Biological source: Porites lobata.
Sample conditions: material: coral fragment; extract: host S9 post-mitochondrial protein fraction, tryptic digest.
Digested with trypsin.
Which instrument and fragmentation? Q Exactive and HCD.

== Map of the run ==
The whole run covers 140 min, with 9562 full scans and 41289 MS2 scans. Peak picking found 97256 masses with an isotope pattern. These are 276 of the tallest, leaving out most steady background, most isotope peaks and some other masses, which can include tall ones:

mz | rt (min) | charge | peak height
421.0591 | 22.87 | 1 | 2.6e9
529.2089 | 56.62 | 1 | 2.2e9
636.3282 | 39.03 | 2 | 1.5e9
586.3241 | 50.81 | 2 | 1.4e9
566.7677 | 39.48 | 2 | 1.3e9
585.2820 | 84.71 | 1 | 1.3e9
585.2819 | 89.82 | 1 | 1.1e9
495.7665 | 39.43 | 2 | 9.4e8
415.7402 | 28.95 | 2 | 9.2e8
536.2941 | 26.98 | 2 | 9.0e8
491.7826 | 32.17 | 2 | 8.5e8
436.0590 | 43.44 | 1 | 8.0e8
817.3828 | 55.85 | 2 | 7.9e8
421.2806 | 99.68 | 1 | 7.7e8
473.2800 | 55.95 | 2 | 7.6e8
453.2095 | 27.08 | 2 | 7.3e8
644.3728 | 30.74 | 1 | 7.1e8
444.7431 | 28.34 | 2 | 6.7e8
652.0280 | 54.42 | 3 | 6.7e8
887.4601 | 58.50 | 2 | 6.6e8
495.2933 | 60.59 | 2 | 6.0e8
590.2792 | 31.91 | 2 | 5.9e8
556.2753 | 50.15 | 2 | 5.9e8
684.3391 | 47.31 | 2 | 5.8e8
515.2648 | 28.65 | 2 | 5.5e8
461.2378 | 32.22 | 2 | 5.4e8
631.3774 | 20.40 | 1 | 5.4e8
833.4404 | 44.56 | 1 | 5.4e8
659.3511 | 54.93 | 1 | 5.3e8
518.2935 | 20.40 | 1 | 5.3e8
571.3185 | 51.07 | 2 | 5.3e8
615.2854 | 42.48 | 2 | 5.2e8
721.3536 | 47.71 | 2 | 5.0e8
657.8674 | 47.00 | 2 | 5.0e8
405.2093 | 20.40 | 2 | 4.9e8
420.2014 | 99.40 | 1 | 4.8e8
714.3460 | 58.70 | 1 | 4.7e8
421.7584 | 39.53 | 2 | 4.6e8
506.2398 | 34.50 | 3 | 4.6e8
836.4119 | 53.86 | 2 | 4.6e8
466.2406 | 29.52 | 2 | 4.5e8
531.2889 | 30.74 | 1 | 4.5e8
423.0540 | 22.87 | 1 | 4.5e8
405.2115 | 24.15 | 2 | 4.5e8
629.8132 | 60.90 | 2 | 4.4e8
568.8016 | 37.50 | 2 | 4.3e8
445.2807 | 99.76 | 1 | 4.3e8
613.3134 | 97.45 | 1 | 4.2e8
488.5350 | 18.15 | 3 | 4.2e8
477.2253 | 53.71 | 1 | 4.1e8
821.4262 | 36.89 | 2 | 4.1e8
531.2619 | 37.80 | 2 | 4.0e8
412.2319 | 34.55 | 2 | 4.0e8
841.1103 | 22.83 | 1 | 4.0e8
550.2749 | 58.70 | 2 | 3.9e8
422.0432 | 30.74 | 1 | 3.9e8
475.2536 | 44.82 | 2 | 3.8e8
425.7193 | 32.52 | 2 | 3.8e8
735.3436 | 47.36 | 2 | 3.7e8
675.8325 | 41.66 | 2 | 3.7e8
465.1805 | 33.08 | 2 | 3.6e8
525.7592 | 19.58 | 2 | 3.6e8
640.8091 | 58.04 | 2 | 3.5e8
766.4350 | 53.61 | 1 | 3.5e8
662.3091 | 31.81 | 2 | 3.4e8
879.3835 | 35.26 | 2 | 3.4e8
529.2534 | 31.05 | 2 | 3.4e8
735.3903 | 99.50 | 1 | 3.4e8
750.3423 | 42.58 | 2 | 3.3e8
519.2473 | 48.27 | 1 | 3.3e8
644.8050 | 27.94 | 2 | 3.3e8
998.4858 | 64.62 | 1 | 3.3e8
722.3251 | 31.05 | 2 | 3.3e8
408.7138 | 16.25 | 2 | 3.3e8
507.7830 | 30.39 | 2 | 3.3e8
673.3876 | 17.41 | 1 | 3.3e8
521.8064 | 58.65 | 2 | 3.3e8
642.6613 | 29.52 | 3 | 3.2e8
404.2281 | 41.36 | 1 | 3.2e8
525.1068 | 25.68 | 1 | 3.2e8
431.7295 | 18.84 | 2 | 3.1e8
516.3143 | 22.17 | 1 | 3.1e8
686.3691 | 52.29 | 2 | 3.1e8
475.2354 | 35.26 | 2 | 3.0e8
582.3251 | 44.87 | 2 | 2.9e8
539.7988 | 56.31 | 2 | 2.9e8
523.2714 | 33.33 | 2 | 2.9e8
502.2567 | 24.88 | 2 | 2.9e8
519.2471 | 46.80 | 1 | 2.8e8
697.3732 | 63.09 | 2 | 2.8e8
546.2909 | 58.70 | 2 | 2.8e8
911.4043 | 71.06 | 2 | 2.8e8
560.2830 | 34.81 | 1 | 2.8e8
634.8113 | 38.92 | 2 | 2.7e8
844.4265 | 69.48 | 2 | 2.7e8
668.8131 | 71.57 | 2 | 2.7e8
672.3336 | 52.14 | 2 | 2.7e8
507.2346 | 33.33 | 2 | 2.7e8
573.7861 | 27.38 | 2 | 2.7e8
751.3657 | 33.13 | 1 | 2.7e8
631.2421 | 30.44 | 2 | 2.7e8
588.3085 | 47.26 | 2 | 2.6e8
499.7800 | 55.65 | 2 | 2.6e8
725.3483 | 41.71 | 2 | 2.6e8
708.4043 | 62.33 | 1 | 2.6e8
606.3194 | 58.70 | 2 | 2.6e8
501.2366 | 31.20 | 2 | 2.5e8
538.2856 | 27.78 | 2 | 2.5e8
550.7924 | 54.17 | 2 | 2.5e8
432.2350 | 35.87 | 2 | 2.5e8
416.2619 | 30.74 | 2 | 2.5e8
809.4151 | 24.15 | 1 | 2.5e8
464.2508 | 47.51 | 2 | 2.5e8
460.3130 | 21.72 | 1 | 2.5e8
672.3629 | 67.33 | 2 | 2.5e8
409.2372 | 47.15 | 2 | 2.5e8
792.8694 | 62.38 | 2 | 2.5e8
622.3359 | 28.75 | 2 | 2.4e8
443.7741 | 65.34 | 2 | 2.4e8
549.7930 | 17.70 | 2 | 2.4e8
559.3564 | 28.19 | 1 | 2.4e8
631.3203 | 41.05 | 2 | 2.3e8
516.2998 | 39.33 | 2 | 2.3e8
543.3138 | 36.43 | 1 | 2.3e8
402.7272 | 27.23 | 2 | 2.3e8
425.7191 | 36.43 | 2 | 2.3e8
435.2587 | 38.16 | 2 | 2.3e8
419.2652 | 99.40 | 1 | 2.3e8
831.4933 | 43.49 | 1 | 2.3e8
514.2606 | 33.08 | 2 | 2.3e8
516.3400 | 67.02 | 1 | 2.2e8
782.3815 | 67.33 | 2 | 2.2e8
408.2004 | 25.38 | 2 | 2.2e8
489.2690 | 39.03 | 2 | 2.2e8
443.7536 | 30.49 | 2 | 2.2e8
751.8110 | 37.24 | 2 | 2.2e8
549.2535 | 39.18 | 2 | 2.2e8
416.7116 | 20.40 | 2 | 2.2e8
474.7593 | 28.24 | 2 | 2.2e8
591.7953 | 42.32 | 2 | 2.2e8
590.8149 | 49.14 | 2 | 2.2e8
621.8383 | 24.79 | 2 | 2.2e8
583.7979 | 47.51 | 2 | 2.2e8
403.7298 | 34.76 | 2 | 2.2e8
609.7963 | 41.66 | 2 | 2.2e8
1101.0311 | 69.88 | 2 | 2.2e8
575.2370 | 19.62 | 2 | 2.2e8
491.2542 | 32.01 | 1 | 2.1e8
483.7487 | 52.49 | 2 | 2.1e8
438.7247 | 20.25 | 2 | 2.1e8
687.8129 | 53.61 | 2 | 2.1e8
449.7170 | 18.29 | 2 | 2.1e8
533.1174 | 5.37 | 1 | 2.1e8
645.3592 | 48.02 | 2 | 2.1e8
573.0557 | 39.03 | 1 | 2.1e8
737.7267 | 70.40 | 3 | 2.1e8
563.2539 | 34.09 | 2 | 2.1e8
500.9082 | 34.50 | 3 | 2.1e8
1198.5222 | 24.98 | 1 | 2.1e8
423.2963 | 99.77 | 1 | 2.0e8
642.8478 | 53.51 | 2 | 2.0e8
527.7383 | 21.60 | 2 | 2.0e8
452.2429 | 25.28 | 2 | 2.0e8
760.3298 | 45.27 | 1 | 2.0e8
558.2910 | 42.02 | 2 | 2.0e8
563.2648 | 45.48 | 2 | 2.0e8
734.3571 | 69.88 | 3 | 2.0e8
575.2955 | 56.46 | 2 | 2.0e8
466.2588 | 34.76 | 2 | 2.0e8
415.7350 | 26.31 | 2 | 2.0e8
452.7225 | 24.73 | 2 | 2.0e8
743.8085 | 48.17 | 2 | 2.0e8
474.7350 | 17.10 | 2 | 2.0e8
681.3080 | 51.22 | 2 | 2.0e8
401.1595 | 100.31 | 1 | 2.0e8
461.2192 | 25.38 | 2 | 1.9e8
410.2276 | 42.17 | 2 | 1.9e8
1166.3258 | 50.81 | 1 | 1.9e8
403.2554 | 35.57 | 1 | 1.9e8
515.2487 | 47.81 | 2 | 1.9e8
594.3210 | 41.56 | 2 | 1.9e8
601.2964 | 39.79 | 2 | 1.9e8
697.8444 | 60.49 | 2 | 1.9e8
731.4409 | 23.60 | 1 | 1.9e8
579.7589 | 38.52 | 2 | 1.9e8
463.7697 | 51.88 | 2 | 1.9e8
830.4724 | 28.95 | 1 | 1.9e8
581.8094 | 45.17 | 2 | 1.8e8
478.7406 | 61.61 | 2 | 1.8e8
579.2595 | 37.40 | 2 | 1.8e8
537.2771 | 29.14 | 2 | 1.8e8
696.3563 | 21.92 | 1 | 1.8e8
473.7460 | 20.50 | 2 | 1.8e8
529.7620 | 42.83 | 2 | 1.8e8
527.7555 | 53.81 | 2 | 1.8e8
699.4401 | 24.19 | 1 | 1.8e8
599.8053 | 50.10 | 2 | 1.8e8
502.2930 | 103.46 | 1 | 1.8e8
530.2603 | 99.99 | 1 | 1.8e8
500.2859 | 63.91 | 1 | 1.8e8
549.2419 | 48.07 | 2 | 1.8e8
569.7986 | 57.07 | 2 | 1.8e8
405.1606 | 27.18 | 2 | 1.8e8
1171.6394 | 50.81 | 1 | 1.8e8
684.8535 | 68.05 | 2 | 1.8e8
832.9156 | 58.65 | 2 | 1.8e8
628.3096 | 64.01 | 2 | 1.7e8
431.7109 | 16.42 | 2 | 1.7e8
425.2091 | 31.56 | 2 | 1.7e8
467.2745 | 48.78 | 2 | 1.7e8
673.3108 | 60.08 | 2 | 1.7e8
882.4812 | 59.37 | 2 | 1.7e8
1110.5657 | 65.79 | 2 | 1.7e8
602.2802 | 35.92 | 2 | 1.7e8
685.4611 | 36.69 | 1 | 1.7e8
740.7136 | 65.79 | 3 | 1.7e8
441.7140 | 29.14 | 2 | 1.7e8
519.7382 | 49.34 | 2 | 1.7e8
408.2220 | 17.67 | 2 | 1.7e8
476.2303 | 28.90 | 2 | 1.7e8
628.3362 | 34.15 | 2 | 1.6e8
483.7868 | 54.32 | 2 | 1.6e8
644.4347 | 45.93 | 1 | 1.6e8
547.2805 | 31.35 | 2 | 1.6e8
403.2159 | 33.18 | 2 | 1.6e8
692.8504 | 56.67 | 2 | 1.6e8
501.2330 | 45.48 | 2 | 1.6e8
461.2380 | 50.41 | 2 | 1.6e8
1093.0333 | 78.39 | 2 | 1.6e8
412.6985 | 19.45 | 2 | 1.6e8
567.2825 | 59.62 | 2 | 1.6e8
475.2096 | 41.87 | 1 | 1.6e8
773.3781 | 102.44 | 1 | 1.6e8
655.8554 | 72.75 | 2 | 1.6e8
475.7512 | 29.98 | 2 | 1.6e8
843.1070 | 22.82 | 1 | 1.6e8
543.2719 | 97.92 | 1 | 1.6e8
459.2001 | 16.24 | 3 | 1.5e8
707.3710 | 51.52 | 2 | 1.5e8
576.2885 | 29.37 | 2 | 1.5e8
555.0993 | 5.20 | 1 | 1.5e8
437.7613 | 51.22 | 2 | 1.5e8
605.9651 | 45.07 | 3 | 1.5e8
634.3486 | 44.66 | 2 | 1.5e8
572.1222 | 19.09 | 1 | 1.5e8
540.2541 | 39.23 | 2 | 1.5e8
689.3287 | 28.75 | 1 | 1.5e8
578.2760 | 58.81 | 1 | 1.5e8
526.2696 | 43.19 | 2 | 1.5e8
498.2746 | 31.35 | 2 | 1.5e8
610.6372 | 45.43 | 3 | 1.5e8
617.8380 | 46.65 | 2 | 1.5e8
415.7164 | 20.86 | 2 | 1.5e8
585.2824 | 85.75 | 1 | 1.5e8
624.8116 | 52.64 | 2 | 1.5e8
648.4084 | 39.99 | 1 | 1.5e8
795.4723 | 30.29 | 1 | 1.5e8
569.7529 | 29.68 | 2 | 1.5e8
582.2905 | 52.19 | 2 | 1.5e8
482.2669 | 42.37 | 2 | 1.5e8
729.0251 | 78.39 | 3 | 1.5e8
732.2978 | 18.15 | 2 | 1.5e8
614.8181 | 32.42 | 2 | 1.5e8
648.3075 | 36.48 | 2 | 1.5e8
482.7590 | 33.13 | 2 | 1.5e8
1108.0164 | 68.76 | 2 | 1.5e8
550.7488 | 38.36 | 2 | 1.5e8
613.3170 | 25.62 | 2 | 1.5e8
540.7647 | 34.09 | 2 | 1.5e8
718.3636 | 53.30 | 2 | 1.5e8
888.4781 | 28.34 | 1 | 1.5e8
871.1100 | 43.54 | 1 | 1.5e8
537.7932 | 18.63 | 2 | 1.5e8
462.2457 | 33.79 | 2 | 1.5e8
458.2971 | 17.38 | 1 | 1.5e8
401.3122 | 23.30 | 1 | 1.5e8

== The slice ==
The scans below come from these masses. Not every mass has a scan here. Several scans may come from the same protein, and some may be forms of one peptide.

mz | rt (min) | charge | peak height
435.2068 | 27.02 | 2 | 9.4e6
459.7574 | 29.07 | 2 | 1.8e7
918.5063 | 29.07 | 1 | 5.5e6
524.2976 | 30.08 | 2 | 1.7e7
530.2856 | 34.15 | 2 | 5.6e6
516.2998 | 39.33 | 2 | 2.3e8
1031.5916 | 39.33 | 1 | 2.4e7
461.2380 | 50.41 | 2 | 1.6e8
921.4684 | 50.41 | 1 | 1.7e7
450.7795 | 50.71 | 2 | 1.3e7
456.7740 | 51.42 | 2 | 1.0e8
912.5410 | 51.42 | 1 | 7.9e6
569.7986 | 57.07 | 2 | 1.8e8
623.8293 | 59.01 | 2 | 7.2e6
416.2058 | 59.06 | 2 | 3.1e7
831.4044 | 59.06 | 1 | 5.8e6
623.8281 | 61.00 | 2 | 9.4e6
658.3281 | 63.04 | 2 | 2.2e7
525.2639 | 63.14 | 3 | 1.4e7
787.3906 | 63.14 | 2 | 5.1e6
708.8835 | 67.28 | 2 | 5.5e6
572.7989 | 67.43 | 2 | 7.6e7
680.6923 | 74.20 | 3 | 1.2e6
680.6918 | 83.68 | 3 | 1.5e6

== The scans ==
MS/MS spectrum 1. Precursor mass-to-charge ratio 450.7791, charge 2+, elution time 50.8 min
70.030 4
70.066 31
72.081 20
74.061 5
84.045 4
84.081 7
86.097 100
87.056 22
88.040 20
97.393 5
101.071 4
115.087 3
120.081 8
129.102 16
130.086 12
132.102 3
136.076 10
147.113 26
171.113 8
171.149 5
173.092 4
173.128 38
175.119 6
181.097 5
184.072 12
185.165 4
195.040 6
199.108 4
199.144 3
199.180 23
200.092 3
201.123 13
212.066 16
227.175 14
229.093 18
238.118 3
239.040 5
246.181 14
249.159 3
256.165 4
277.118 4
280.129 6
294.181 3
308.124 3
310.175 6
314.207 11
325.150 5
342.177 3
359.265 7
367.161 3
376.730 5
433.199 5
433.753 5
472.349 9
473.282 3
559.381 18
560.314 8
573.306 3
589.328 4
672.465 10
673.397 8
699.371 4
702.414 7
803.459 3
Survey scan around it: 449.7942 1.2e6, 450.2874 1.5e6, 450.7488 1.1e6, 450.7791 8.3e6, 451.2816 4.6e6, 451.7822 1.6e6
What each peak is: imm(V) (72.081); imm(K-NH3) (84.081); imm(L/I) (86.097); a1 (87.056); y1-H2O (129.102); y1-NH3 (130.086); y1 (147.113); int. LS-CO (173.128); int. LL-CO (199.180); int. LS (201.123); b2-NH3 (212.066); int. LL (227.175); b2 (229.093); y2 (246.181); int. LSL (314.207); b3-NH3 (325.150); b3 (342.177); y3 (359.265); y4 (472.349); y5 (559.381); y6 (672.465)
Likeliest peptide: NNLSLLVK (0.99)

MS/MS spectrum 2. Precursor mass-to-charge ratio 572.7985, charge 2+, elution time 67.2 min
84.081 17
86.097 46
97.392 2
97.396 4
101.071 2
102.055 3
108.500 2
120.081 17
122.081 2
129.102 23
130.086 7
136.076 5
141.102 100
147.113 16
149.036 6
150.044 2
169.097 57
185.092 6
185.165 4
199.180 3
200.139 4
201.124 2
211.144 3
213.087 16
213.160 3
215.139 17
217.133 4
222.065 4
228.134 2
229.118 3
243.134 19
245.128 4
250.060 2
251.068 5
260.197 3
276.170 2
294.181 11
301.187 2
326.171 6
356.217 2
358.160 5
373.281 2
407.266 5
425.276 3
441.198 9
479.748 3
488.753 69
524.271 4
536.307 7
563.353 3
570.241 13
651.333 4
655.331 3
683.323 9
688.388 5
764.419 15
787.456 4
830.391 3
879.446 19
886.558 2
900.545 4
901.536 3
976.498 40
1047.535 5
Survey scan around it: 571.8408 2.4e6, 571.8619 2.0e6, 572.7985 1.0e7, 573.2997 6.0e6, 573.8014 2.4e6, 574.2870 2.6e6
What each peak is: imm(K-NH3) (84.081); imm(L/I) (86.097); imm(E) (102.055); imm(F) (120.081); y1-H2O (129.102); y1-NH3 (130.086); a2 (141.102); y1 (147.113); b2 (169.097); int. PD-CO (185.092); int. DL-CO (201.124); int. PD (213.087); int. EI-CO (215.139); int. DL (229.118); int. EI (243.134); y2-H2O (276.170); y2 (294.181); y5++ (326.171); int. LDE (358.160); y3 (407.266); int. PDLD (441.198); y8-H2O++ (479.748); y8++ (488.753); y9++ (524.271); y4 (536.307); int. PDLDE (570.241); y5 (651.333); int. PDLDEI (683.323); y6 (764.419); y7 (879.446); y8 (976.498); y9 (1047.535)
Likeliest peptide: PAPDLDEIFK (0.99)

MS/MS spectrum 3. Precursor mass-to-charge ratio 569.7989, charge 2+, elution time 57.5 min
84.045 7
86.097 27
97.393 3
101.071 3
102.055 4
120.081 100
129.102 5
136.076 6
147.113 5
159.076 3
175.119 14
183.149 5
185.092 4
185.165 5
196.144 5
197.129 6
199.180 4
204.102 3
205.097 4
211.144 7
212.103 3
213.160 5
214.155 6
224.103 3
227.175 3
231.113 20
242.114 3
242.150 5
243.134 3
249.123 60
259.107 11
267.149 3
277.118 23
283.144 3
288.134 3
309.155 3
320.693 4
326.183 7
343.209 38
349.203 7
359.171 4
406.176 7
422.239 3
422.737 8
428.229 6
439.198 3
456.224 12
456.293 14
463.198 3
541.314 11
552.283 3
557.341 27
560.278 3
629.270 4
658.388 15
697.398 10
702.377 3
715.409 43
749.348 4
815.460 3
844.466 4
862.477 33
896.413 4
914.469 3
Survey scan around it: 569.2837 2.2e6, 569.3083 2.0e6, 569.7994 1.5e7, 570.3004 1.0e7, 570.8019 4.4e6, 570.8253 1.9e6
What each peak is: imm(E-H2O) (84.045); imm(L/I) (86.097); a1 (102.055); imm(F) (120.081); int. GT (159.076); y1 (175.119); int. LP-CO (183.149); int. FG (205.097); int. LP (211.144); a2 (249.123); b2-H2O (259.107); b2 (277.118); y6-H2O++ (320.693); y3-NH3 (326.183); y3 (343.209); y7-H2O++ (349.203); b3-H2O (406.176); y8-H2O++ (422.737); y4 (456.293); b4-H2O (463.198); y5 (557.341); y6 (658.388); y7-H2O (697.398); y7 (715.409); y8-H2O (844.466); y8 (862.477)
Likeliest peptide: EFFGTTLPAR (0.99)

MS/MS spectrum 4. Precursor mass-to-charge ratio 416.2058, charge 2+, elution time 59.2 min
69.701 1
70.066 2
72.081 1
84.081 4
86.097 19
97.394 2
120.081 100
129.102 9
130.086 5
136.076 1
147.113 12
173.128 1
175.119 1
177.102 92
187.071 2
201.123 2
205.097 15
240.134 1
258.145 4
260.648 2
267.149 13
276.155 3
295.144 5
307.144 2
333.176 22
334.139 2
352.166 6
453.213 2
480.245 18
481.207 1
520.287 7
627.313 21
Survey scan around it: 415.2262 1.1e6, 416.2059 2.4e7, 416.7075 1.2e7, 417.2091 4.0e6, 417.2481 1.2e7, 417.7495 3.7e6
What each peak is: imm(K-NH3) (84.081); imm(F) (120.081); y1-H2O (129.102); y1-NH3 (130.086); y1 (147.113); a2 (177.102); int. GE (187.071); b2 (205.097); y2-H2O (258.145); int. FF-CO (267.149); y2 (276.155); int. FF (295.144); y3 (333.176); int. FGE (334.139); b3 (352.166); y4 (480.245); int. FFGE (481.207); y5 (627.313)
Likeliest peptide: GFFFGEK (0.99)

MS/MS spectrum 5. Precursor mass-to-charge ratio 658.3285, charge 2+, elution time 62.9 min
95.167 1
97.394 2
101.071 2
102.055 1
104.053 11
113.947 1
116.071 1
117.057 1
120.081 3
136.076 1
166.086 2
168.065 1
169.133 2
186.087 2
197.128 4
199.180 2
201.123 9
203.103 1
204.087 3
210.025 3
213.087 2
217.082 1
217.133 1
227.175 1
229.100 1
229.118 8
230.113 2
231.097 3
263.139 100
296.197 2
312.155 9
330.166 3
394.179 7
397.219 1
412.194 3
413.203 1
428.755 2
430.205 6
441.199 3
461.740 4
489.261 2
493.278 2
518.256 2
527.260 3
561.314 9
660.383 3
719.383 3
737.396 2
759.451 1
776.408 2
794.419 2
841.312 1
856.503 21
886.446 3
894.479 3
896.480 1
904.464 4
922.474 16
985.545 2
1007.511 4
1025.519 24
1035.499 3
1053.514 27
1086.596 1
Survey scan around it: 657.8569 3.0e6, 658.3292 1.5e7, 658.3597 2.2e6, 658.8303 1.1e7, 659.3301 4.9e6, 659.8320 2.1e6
What each peak is: imm(Q) (101.071); a1 (102.055); imm(M) (104.053); imm(F) (120.081); y1 (166.086); int. GQ (186.087); b2 (217.082); int. MP (229.100); y2 (263.139); y3 (394.179); b4-H2O (412.194); b4 (430.205); b9++ (461.740); int. PPLGQ (493.278); b10-H2O++ (518.256); b5 (527.260); b7-H2O (719.383); b7 (737.396); b8-H2O (776.408); b8 (794.419); y8 (886.446); a9 (894.479); b9-H2O (904.464); b9 (922.474); y9-NH3 (1025.519); b10-H2O (1035.499); b10 (1053.514)
Likeliest peptide: ESGRPPLGQMPF (0.99)

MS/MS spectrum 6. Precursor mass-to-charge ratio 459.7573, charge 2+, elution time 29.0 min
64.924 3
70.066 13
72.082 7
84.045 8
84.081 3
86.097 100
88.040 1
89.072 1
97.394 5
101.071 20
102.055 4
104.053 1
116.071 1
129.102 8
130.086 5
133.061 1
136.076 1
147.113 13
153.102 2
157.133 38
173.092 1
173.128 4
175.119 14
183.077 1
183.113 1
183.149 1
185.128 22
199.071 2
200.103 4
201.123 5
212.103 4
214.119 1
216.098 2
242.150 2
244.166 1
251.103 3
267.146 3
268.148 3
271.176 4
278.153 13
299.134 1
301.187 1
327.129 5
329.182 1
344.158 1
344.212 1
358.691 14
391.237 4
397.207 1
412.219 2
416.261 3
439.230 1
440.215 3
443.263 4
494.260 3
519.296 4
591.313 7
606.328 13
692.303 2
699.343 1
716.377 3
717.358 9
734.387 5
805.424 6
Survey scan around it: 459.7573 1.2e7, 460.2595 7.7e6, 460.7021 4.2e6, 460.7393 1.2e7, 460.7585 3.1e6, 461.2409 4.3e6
What each peak is: imm(Q-NH3) (84.045); imm(K-NH3) (84.081); imm(L/I) (86.097); imm(Q) (101.071); imm(M) (104.053); y1-H2O (129.102); y1-NH3 (130.086); y1 (147.113); a2 (157.133); b2 (185.128); int. AQ (200.103); int. QS (216.098); int. GAI (242.150); y2 (278.153); int. SGAI (329.182); int. AQSG (344.158); y7-H2O++ (358.691); y3 (391.237); b5-H2O (439.230); b5-NH3 (440.215); y5 (519.296); y6 (606.328); y7-H2O (716.377); y7-NH3 (717.358); y7 (734.387); y8 (805.424)
Likeliest peptide: LAQSGAIMK (0.99)

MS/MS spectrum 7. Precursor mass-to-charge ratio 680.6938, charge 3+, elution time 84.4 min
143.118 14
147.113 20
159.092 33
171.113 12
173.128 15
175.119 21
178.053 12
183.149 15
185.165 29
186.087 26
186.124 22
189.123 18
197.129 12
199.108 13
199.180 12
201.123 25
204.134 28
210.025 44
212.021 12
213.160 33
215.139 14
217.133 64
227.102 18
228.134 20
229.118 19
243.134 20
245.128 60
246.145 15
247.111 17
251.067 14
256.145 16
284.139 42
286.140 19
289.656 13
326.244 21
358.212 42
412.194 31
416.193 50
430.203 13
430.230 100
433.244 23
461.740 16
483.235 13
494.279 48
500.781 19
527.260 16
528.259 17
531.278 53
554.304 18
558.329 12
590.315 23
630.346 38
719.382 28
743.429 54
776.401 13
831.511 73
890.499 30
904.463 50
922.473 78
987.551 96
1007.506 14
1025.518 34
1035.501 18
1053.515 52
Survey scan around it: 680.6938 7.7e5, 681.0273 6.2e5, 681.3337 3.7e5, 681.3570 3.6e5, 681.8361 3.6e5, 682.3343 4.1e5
Against scan 5, this peptide measures about 724.42 Da heavier. Shared peaks include scan 5's b4, b5, b9, b9++ and b10. Shifted by that mass: scan 5's y1 to 890.499 (y8 here), y2 to 987.551 (y9 here).
What each peak is: int. LG-CO (143.118); y1 (147.113); int. LG (171.113); int. VT-CO (173.128); int. LV-CO (185.165); int. GQ (186.087); y2-H2O (186.124); int. TP (199.108); int. VT (201.123); y2 (204.134); int. LV (213.160); int. PF-CO (217.133); int. PE (227.102); int. PF (245.128); int. PFL (358.212); b4-H2O (412.194); b4 (430.203); y4 (430.230); b9++ (461.740); y9++ (494.279); b5 (527.260); y5 (531.278); int. PFLVT (558.329); y6 (630.346); b7-H2O (719.382); y7 (743.429); b8-H2O (776.401); y8 (890.499); b9-H2O (904.463); b9 (922.473); y9 (987.551); a10 (1025.518); b10-H2O (1035.501); b10 (1053.515)
Likeliest peptide: ESGRPPLGQMPFLVTPEGK (0.99)

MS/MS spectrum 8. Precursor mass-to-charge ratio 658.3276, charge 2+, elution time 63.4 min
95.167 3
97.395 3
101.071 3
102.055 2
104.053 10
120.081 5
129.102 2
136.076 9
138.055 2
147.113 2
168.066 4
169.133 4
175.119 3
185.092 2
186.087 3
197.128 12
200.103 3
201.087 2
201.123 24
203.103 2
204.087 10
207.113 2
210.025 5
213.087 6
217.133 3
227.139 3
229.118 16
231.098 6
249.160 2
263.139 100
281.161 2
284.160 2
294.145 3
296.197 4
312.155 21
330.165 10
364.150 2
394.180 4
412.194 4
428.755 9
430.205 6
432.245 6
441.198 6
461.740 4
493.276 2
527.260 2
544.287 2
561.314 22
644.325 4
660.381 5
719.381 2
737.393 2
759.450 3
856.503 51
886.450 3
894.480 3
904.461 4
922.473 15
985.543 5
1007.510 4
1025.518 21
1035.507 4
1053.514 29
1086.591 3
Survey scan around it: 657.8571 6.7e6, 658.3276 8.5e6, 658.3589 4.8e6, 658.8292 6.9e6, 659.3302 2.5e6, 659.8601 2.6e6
Same precursor as scan 5 and at about the same time. The peaks in common include that scan's b5, b7, b9, b9++, b10, y2, y3 and y8.
What each peak is: imm(Q) (101.071); a1 (102.055); imm(M) (104.053); imm(F) (120.081); int. GQ (186.087); y2 (263.139); y3 (394.180); b4-H2O (412.194); b4 (430.205); b9++ (461.740); int. PPLGQ (493.276); b5 (527.260); b7-H2O (719.381); b7 (737.393); y8 (886.450); a9 (894.480); b9-H2O (904.461); b9 (922.473); y9-NH3 (1025.518); b10-H2O (1035.507); b10 (1053.514)
Likeliest peptide: ESGRPPLGQMPF (0.80)

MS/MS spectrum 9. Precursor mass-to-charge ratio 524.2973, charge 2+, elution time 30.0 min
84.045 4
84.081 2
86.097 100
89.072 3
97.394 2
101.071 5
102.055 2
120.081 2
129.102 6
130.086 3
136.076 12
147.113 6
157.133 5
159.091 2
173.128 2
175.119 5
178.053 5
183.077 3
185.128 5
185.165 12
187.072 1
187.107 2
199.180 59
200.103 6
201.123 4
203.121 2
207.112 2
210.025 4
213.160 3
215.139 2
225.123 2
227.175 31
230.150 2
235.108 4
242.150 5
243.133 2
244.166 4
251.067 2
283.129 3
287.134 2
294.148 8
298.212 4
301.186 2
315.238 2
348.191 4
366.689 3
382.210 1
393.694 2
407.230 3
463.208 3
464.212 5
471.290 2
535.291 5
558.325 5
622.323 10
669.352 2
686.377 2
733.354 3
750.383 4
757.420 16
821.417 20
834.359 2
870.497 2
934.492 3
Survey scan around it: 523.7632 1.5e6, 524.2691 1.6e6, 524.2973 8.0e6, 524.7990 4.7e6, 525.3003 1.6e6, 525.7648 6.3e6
What each peak is: imm(Q-NH3) (84.045); imm(K-NH3) (84.081); imm(L/I) (86.097); imm(Q) (101.071); y1-H2O (129.102); y1-NH3 (130.086); y1 (147.113); int. LA-CO (157.133); int. LA (185.128); a2 (199.180); int. AQ (200.103); b2 (227.175); y2-CH4SO (230.150); int. GAI (242.150); int. AQS (287.134); y2 (294.148); b3 (298.212); y7-H2O++ (366.689); y3 (407.230); y5-CH4SO (471.290); y5 (535.291); y6-CH4SO (558.325); y6 (622.323); y7-NH3 (733.354); y7 (750.383); y8-CH4SO (757.420); y8 (821.417)
Likeliest peptide: ILAQSGAIM[Oxidation]K (0.99)

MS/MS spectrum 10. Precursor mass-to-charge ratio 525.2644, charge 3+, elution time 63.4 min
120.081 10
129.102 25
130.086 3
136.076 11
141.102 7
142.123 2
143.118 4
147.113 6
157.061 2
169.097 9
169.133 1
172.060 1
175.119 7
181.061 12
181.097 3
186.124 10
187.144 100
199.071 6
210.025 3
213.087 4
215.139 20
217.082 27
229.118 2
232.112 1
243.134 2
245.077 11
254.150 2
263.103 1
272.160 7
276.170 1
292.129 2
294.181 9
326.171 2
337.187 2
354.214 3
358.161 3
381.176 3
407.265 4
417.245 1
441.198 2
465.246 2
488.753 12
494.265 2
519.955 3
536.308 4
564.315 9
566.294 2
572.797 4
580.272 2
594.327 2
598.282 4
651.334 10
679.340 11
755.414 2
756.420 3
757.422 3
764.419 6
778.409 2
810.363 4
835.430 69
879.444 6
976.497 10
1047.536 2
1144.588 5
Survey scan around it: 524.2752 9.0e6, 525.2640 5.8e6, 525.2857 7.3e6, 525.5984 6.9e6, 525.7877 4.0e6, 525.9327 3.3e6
Compared with scan 2, the neutral mass is about 429.19 Da heavier. Recurring here: scan 2's y4, y5, y5++, y6, y7, y8, y8++ and y9. Shifted by that mass: scan 2's b2 to 598.282 (b6 here).
What each peak is: imm(F) (120.081); y1-H2O (129.102); y1-NH3 (130.086); y1 (147.113); a2 (217.082); b2 (245.077); y2-H2O (276.170); y2 (294.181); y5++ (326.171); int. GKPA (354.214); int. LDE (358.161); int. PAPD (381.176); y3 (407.265); int. PDLD (441.198); y8++ (488.753); y4 (536.308); y10++ (572.797); b6-H2O (580.272); b6 (598.282); y5 (651.334); y6 (764.419); b8 (810.363); y7 (879.444); y8 (976.497); y9 (1047.536); y10 (1144.588)
Likeliest peptide: DEGKPAPDLDEIFK (0.99)

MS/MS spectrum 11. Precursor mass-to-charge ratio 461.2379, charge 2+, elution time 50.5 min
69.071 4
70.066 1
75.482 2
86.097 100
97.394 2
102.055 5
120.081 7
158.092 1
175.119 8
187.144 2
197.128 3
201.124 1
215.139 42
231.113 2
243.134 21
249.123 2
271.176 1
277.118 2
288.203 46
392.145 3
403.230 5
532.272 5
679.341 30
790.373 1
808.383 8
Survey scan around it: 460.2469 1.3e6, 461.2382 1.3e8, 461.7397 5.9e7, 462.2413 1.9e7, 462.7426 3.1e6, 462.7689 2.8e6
What each peak is: imm(L/I) (86.097); imm(E) (102.055); imm(F) (120.081); y1-NH3 (158.092); y1 (175.119); a2 (215.139); b2 (243.134); int. EF-CO (249.123); y2-NH3 (271.176); int. EF (277.118); y2 (288.203); int. FED (392.145); y3 (403.230); y4 (532.272); y5 (679.341); y6-H2O (790.373); y6 (808.383)
Likeliest peptide: IEFEDIR (0.99)

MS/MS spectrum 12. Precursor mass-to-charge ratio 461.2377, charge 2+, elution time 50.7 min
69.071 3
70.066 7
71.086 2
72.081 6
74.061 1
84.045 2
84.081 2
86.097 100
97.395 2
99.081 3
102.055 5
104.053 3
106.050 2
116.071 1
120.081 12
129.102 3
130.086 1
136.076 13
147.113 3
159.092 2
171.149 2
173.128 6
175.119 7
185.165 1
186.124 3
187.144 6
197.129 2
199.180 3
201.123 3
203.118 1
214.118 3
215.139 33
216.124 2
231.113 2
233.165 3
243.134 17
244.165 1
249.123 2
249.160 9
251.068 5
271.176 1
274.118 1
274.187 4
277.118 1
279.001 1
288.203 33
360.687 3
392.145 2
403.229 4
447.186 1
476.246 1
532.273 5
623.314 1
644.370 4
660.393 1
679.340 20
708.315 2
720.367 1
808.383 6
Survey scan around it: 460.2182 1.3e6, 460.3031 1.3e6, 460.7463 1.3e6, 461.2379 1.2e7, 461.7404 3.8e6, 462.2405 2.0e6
Same precursor as scan 11 and at about the same time. The peaks in common include that scan's b2, y1, y2, y3, y4, y5 and y6.
What each peak is: imm(E-H2O) (84.045); imm(L/I) (86.097); imm(E) (102.055); imm(F) (120.081); y1 (175.119); a2 (215.139); b2 (243.134); int. EF-CO (249.123); y2-NH3 (271.176); int. EF (277.118); y2 (288.203); int. FED (392.145); y3 (403.229); y4 (532.273); y5 (679.340); y6 (808.383)
Likeliest peptide: IEFEDIR (0.99)

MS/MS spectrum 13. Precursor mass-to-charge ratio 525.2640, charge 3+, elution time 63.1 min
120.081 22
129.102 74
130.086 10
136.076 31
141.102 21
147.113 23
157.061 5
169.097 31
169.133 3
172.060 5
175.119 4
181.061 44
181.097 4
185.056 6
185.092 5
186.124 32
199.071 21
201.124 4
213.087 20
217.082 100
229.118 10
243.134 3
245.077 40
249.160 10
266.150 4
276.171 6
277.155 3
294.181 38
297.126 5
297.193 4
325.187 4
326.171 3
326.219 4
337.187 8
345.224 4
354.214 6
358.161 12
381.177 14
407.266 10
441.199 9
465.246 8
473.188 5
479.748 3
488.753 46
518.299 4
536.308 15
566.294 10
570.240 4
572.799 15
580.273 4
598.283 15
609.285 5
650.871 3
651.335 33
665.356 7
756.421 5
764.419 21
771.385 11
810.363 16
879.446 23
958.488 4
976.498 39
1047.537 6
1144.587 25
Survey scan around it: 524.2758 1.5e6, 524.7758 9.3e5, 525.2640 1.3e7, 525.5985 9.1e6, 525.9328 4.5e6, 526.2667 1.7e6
The same precursor as scan 10 and at about the same time. The peaks in common include that scan's y5++, y6, y7, y8, y8++, y9, y10 and y10++.
What each peak is: imm(F) (120.081); y1-H2O (129.102); y1-NH3 (130.086); int. PA-CO (141.102); y1 (147.113); int. PA (169.097); int. PD-CO (185.092); int. GK (186.124); int. DL-CO (201.124); int. PD (213.087); a2 (217.082); int. DL (229.118); int. EI (243.134); b2 (245.077); int. PAP (266.150); y2-H2O (276.171); y2-NH3 (277.155); y2 (294.181); int. KPA (297.193); y5++ (326.171); int. GKPA (354.214); int. LDE (358.161); int. PAPD (381.177); y3 (407.266); int. PDLD (441.199); int. DLDE (473.188); y8-H2O++ (479.748); y8++ (488.753); y4-H2O (518.299); y4 (536.308); int. PDLDE (570.240); y10++ (572.799); b6-H2O (580.273); b6 (598.283); int. PAPDLD (609.285); y5 (651.335); y12++ (665.356); y6 (764.419); b8 (810.363); y7 (879.446); y8-H2O (958.488); y8 (976.498); y9 (1047.537); y10 (1144.587)
Likeliest peptide: DEGKPAPDLDEIFK (0.99)

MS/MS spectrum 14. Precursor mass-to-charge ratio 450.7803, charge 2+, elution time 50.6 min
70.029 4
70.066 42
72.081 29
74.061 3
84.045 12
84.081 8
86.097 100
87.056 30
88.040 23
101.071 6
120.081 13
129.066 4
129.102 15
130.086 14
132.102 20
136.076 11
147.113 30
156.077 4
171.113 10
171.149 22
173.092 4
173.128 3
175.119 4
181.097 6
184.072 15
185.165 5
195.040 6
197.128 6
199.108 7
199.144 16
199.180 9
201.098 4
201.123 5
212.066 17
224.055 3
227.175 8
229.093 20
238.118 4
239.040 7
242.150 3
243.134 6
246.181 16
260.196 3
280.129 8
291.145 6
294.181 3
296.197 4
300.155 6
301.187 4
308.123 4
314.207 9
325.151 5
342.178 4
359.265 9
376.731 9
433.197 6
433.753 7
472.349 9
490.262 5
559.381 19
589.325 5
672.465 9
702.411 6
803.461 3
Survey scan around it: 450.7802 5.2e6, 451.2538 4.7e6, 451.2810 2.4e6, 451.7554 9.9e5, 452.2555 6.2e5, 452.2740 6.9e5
The same precursor as scan 1 and at about the same time. Shared peaks include scan 1's b2, b3, y1, y2, y3, y4, y5 and y6.
What each peak is: imm(V) (72.081); imm(K-NH3) (84.081); imm(L/I) (86.097); a1 (87.056); y1-H2O (129.102); y1-NH3 (130.086); y1 (147.113); int. LS-CO (173.128); int. LL-CO (199.180); a2 (201.098); int. LS (201.123); b2-NH3 (212.066); int. LL (227.175); b2 (229.093); y2 (246.181); int. LSL-H2O (296.197); int. LSL (314.207); b3-NH3 (325.151); b3 (342.178); y3 (359.265); y4 (472.349); y5 (559.381); y6 (672.465)
Likeliest peptide: NNLSLLVK (0.99)

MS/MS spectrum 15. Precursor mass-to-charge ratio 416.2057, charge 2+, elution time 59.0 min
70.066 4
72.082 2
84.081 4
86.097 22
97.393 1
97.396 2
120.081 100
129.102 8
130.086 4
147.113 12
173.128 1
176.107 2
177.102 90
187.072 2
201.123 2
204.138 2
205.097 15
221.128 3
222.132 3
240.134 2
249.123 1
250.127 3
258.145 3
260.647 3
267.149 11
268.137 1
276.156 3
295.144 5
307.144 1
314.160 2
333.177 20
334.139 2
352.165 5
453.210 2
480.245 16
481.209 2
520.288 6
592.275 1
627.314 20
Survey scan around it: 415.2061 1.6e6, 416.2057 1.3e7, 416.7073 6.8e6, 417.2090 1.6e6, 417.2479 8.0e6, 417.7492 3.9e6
The same precursor as scan 4 and at about the same time. Shared peaks include scan 4's b2, b3, y1, y2, y3, y4 and y5.
What each peak is: imm(K-NH3) (84.081); imm(F) (120.081); y1-H2O (129.102); y1-NH3 (130.086); y1 (147.113); a2 (177.102); int. GE (187.072); b2 (205.097); y2-H2O (258.145); int. FF-CO (267.149); y2 (276.156); int. FF (295.144); y5++ (314.160); y3 (333.177); int. FGE (334.139); b3 (352.165); y4 (480.245); int. FFGE (481.209); y5 (627.314)
Likeliest peptide: GFFFGEK (0.99)

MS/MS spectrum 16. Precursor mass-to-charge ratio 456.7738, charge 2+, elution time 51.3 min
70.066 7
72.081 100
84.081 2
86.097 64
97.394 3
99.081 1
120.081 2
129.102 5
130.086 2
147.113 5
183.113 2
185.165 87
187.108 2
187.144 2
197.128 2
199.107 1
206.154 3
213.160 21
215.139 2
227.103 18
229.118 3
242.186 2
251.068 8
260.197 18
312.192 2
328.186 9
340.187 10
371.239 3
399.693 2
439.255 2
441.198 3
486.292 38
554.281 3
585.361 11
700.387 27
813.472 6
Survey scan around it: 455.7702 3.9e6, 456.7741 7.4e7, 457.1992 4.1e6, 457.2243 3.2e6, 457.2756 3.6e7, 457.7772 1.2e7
What each peak is: imm(P) (70.066); imm(V) (72.081); imm(K-NH3) (84.081); imm(L/I) (86.097); y1-H2O (129.102); y1-NH3 (130.086); y1 (147.113); a2 (185.165); int. VP (197.128); int. PE-CO (199.107); b2 (213.160); int. PE (227.103); int. LD (229.118); y2-H2O (242.186); y2 (260.197); b3 (328.186); int. PEI (340.187); int. VPEI (439.255); int. DVPE (441.198); y4 (486.292); y5 (585.361); y6 (700.387); y7 (813.472)
Likeliest peptide: VLDVPEIK (0.99)

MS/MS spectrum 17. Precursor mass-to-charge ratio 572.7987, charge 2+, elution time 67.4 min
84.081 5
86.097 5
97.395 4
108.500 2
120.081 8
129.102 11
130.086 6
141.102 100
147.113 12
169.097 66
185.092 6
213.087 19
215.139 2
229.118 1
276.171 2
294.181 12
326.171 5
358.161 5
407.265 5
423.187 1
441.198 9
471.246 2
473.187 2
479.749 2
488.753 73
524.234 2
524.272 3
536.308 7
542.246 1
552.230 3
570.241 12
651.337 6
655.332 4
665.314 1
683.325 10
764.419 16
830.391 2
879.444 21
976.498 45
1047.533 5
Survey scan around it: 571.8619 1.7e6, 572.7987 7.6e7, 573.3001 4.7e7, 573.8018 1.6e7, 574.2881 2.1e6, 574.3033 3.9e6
The same precursor as scan 2 and at about the same time. Shared peaks include scan 2's y5, y5++, y6, y7, y8, y8++, y9 and y9++.
What each peak is: imm(K-NH3) (84.081); imm(L/I) (86.097); imm(F) (120.081); y1-H2O (129.102); y1-NH3 (130.086); a2 (141.102); y1 (147.113); b2 (169.097); int. PD-CO (185.092); int. PD (213.087); int. DL (229.118); y2-H2O (276.171); y2 (294.181); y5++ (326.171); int. LDE (358.161); y3 (407.265); int. PDLD (441.198); int. LDEI (471.246); int. DLDE (473.187); y8-H2O++ (479.749); y8++ (488.753); y9++ (524.272); y4 (536.308); int. PDLDE (570.241); y5 (651.337); int. PDLDEI (683.325); y6 (764.419); y7 (879.444); y8 (976.498); y9 (1047.533)
Likeliest peptide: PAPDLDEIFK (0.99)

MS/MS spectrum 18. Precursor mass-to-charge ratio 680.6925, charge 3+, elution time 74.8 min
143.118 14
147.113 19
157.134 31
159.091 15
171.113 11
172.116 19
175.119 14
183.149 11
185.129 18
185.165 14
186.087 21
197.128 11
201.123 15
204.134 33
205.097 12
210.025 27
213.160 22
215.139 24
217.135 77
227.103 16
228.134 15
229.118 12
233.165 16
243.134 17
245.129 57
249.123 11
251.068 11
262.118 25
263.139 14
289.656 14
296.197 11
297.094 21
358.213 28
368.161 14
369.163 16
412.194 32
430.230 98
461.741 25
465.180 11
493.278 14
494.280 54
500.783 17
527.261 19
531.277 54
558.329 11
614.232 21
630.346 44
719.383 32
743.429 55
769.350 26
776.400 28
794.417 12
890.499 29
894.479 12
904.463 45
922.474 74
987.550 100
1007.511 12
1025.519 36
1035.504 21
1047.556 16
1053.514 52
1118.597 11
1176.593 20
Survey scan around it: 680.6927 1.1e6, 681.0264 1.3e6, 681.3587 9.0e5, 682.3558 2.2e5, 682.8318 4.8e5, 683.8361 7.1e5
Same precursor as scan 7, but 10 min earlier. The peaks in common include scan 7's y2, y4, y5, y6, y7, y8, y9 and y9++.
What each peak is: int. LG-CO (143.118); y1 (147.113); int. LG (171.113); int. LV-CO (185.165); int. GQ (186.087); int. VT (201.123); y2 (204.134); int. LV (213.160); int. PF-CO (217.135); int. PE (227.103); int. PF (245.129); int. PFL (358.213); b4-H2O (412.194); y4 (430.230); b9++ (461.741); int. PPLGQ (493.278); y9++ (494.280); b5 (527.261); y5 (531.277); int. PFLVT (558.329); y6 (630.346); b7-H2O (719.383); y7 (743.429); b8-H2O (776.400); b8 (794.417); y8 (890.499); a9 (894.479); b9-H2O (904.463); b9 (922.474); y9 (987.550); a10 (1025.519); b10-H2O (1035.504); b10 (1053.514); y10 (1118.597)
Likeliest peptide: ESGRPPLGQMPFLVTPEGK (0.99)

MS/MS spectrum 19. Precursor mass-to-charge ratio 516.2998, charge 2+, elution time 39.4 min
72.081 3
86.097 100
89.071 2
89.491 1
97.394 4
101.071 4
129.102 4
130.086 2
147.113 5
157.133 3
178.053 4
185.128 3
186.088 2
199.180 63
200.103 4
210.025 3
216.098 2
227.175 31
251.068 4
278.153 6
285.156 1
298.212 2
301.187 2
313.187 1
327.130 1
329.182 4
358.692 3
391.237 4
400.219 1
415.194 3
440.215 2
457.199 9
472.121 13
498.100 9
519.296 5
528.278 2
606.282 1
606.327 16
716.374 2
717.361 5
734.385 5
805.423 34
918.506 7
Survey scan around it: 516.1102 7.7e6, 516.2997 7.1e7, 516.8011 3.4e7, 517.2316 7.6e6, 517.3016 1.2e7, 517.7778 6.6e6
Against scan 9, the neutral mass is about 15.99 Da lighter. Recurring here: scan 9's b2, b3 and y1. Moved by the same mass: scan 9's y2 to 278.153, y3 to 391.237, y5 to 519.296, y6 to 606.327, y7 to 734.385.
What each peak is: imm(L/I) (86.097); imm(Q) (101.071); y1-H2O (129.102); y1-NH3 (130.086); y1 (147.113); int. LA-CO (157.133); int. LA (185.128); a2 (199.180); int. AQ (200.103); int. QS (216.098); b2 (227.175); y2 (278.153); b3 (298.212); int. LAQ (313.187); int. SGAI (329.182); y7-H2O++ (358.692); y3 (391.237); int. LAQS (400.219); y5 (519.296); y6 (606.327); y7-H2O (716.374); y7-NH3 (717.361); y7 (734.385); y8 (805.423); y9 (918.506)
Likeliest peptide: ILAQSGAIMK (0.99)

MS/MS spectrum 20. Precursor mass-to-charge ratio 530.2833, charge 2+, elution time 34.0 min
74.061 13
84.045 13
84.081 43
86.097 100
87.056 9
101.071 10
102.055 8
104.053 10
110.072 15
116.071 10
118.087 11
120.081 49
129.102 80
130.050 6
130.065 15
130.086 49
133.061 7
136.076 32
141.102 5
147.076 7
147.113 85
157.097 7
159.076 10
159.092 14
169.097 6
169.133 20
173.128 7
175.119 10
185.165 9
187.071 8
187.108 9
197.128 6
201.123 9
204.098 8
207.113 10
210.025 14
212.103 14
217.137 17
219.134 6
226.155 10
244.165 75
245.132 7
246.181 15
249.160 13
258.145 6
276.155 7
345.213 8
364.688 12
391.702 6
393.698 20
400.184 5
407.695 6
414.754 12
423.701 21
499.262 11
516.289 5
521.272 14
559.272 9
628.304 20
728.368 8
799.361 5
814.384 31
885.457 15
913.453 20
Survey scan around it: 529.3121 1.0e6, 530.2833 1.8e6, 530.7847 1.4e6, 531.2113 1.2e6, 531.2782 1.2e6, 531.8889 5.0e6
What each peak is: imm(E-H2O) (84.045); imm(K-NH3) (84.081); imm(L/I) (86.097); imm(N) (87.056); imm(E) (102.055); y1-H2O (129.102); y1-NH3 (130.086); y1 (147.113); imm(W) (159.092); y2 (246.181); b6++ (407.695); b4 (499.262); precursor-H2O++ (521.272); b5 (628.304); b6 (814.384); a7 (885.457); b7 (913.453)
Likeliest peptide: LNRDEWVK (0.55)

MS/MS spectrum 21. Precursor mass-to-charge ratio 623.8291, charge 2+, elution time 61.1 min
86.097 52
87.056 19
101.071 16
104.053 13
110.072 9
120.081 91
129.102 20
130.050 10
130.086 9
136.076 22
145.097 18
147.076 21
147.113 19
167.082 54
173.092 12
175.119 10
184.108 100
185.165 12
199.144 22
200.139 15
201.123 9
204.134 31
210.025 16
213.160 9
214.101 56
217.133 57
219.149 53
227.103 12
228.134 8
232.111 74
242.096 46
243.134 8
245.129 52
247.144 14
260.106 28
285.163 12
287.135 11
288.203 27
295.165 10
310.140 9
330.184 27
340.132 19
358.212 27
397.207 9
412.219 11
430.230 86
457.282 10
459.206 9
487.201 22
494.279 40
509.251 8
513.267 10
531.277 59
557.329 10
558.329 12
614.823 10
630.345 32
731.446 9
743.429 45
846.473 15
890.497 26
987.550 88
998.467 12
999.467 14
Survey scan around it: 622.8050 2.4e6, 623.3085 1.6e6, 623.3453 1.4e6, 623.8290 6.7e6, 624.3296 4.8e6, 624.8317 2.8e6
Compared with scan 18, this peptide measures about 793.41 Da lighter. The peaks in common include that scan's y2, y4, y5, y6, y7, y8, y9 and y9++. Moved by the same mass: that scan's b10 to 260.106 (b2 here).
What each peak is: imm(L/I) (86.097); a1 (101.071); imm(M) (104.053); imm(F) (120.081); y1-H2O (129.102); y1-NH3 (130.086); y1 (147.113); int. LV-CO (185.165); int. VT (201.123); y2 (204.134); int. LV (213.160); int. PF-CO (217.133); int. PE (227.103); a2 (232.111); b2-H2O (242.096); int. PF (245.129); b2 (260.106); b3-NH3 (340.132); int. PFL (358.212); y4-H2O (412.219); y4 (430.230); int. PFLV (457.282); b4-NH3 (487.201); y9++ (494.279); y5-H2O (513.267); y5 (531.277); int. PFLVT (558.329); precursor-H2O++ (614.823); y6 (630.345); y7 (743.429); y8 (890.497); y9 (987.550)
Likeliest peptide: QMPFLVTPEGK (0.70); QMPFIVTPEGK (0.25)
Leucine and isoleucine cannot be told apart here.

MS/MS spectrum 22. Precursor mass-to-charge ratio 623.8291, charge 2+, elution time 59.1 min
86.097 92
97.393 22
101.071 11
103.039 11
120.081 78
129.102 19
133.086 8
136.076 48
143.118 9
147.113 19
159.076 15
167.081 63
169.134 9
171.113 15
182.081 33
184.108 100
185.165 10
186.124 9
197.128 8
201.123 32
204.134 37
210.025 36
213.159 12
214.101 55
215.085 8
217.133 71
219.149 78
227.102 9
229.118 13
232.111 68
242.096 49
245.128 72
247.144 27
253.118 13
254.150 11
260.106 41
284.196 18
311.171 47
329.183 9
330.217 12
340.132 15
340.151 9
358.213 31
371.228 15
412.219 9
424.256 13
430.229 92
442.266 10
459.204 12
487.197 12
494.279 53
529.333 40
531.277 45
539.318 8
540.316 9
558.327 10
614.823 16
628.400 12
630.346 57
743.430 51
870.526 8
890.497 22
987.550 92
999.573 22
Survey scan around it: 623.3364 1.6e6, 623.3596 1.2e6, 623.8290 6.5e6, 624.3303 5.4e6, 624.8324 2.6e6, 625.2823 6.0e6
Relative to scan 18, this peptide measures about 793.41 Da lighter. The peaks in common include that scan's y2, y4, y5, y6, y7, y8, y9 and y9++. Moved by the same mass: scan 18's b10 to 260.106 (b2 here).
What each peak is: imm(L/I) (86.097); a1 (101.071); imm(F) (120.081); y1-H2O (129.102); y1 (147.113); int. LV-CO (185.165); y2-H2O (186.124); int. VT (201.123); y2 (204.134); int. LV (213.159); int. PF-CO (217.133); int. PE (227.102); a2 (232.111); b2-H2O (242.096); int. PF (245.128); b2 (260.106); b3-NH3 (340.132); int. PFL (358.213); y4-H2O (412.219); y4 (430.229); b4-NH3 (487.197); y9++ (494.279); y5 (531.277); int. PFLVT (558.327); precursor-H2O++ (614.823); y6 (630.346); y7 (743.430); y8 (890.497); y9 (987.550)
Likeliest peptide: QMPFLVTPEGK (0.70); QMPFIVTPEGK (0.25)
Leucine and isoleucine cannot be told apart here.

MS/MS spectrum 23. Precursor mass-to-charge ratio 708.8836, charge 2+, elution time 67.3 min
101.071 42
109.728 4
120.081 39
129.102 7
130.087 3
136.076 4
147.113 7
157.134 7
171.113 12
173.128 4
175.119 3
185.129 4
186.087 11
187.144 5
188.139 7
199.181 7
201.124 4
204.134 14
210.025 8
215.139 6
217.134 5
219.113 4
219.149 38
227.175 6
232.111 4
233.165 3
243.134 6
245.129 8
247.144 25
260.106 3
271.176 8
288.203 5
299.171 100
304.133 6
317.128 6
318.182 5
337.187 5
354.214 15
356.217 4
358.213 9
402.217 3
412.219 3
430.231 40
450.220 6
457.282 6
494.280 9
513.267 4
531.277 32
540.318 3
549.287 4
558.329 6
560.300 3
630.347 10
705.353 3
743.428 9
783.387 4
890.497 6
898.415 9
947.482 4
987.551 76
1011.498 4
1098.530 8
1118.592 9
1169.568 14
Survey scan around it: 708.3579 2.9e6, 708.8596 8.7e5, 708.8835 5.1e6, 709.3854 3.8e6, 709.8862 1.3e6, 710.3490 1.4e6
Relative to scan 18, this peptide measures about 623.30 Da lighter. Recurring here: scan 18's y2, y4, y5, y6, y7, y8, y9++ and y10. Shifted by that mass: that scan's b8 to 171.113 (b2 here), b9 to 299.171 (b3 here).
What each peak is: imm(Q) (101.071); imm(F) (120.081); y1-H2O (129.102); y1-NH3 (130.087); y1 (147.113); b2 (171.113); int. VT-CO (173.128); int. GQ (186.087); int. VT (201.124); y2 (204.134); int. PF-CO (217.134); int. QM-CO (232.111); int. PF (245.129); int. QM (260.106); a3 (271.176); b3 (299.171); int. GQM (317.128); int. PFL (358.213); y4-H2O (412.219); y4 (430.231); int. PFLV (457.282); y9++ (494.280); y5-H2O (513.267); y5 (531.277); int. PFLVT (558.329); y6 (630.347); y7 (743.428); y8 (890.497); y10 (1118.592)
Likeliest peptide: LGQMPFLVTPEGK (0.70); LGQMPFIVTPEGK (0.25)
Leucine and isoleucine cannot be told apart here.

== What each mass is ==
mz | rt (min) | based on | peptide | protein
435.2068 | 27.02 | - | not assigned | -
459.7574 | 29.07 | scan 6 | LAQSGAIMK | Glutathione S-transferase (A0ABN8Q2C5)
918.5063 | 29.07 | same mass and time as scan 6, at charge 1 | LAQSGAIMK | Glutathione S-transferase (A0ABN8Q2C5)
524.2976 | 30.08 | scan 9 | ILAQSGAIM[Oxidation]K | Glutathione S-transferase (A0ABN8Q2C5)
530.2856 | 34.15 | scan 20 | LNRDEWVK (uncertain) | Glutathione S-transferase (A0ABN8Q2C5), if the peptide is right
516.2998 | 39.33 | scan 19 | ILAQSGAIMK | Glutathione S-transferase (A0ABN8Q2C5)
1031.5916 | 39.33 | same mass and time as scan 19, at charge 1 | ILAQSGAIMK | Glutathione S-transferase (A0ABN8Q2C5)
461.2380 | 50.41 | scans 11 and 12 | IEFEDIR | Glutathione S-transferase (A0ABN8Q2C5)
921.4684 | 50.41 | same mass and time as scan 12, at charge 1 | IEFEDIR | Glutathione S-transferase (A0ABN8Q2C5)
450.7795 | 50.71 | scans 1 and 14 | NNLSLLVK | Glutathione S-transferase (A0ABN8Q2C5)
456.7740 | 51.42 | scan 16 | VLDVPEIK | Glutathione S-transferase (A0ABN8Q2C5)
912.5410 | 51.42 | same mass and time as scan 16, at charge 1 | VLDVPEIK | Glutathione S-transferase (A0ABN8Q2C5)
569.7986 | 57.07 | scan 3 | EFFGTTLPAR | Glutathione S-transferase (A0ABN8Q2C5)
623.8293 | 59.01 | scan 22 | QMPFLVTPEGK (I or L uncertain) | Glutathione S-transferase (A0ABN8Q2C5)
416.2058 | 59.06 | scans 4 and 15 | GFFFGEK | a variant or close relative of Glutathione S-transferase (A0ABN8Q2C5)
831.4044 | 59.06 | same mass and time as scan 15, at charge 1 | GFFFGEK | a variant or close relative of Glutathione S-transferase (A0ABN8Q2C5)
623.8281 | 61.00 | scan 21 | QMPFLVTPEGK (I or L uncertain) | Glutathione S-transferase (A0ABN8Q2C5)
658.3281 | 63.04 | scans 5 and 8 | ESGRPPLGQMPF | Glutathione S-transferase (A0ABN8Q2C5)
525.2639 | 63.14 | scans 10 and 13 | DEGKPAPDLDEIFK | Glutathione S-transferase (A0ABN8Q2C5)
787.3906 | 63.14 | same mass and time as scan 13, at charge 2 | DEGKPAPDLDEIFK | Glutathione S-transferase (A0ABN8Q2C5)
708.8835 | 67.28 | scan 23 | LGQMPFLVTPEGK (I or L uncertain) | Glutathione S-transferase (A0ABN8Q2C5)
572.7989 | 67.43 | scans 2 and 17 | PAPDLDEIFK | Glutathione S-transferase (A0ABN8Q2C5)
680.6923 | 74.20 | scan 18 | ESGRPPLGQMPFLVTPEGK | Glutathione S-transferase (A0ABN8Q2C5)
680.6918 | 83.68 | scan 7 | ESGRPPLGQMPFLVTPEGK | Glutathione S-transferase (A0ABN8Q2C5)

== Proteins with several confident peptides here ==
- Scans 1, 2, 3, 4, 5, 6, 7, 9, 10, 11, 12, 13, 14, 15, 16, 17, 18, 19, 21, 22 and 23: 13 peptides of Glutathione S-transferase (PLOB_00001228, A0ABN8Q2C5) or of its close relatives. Scans 8 and 20 may belong here too.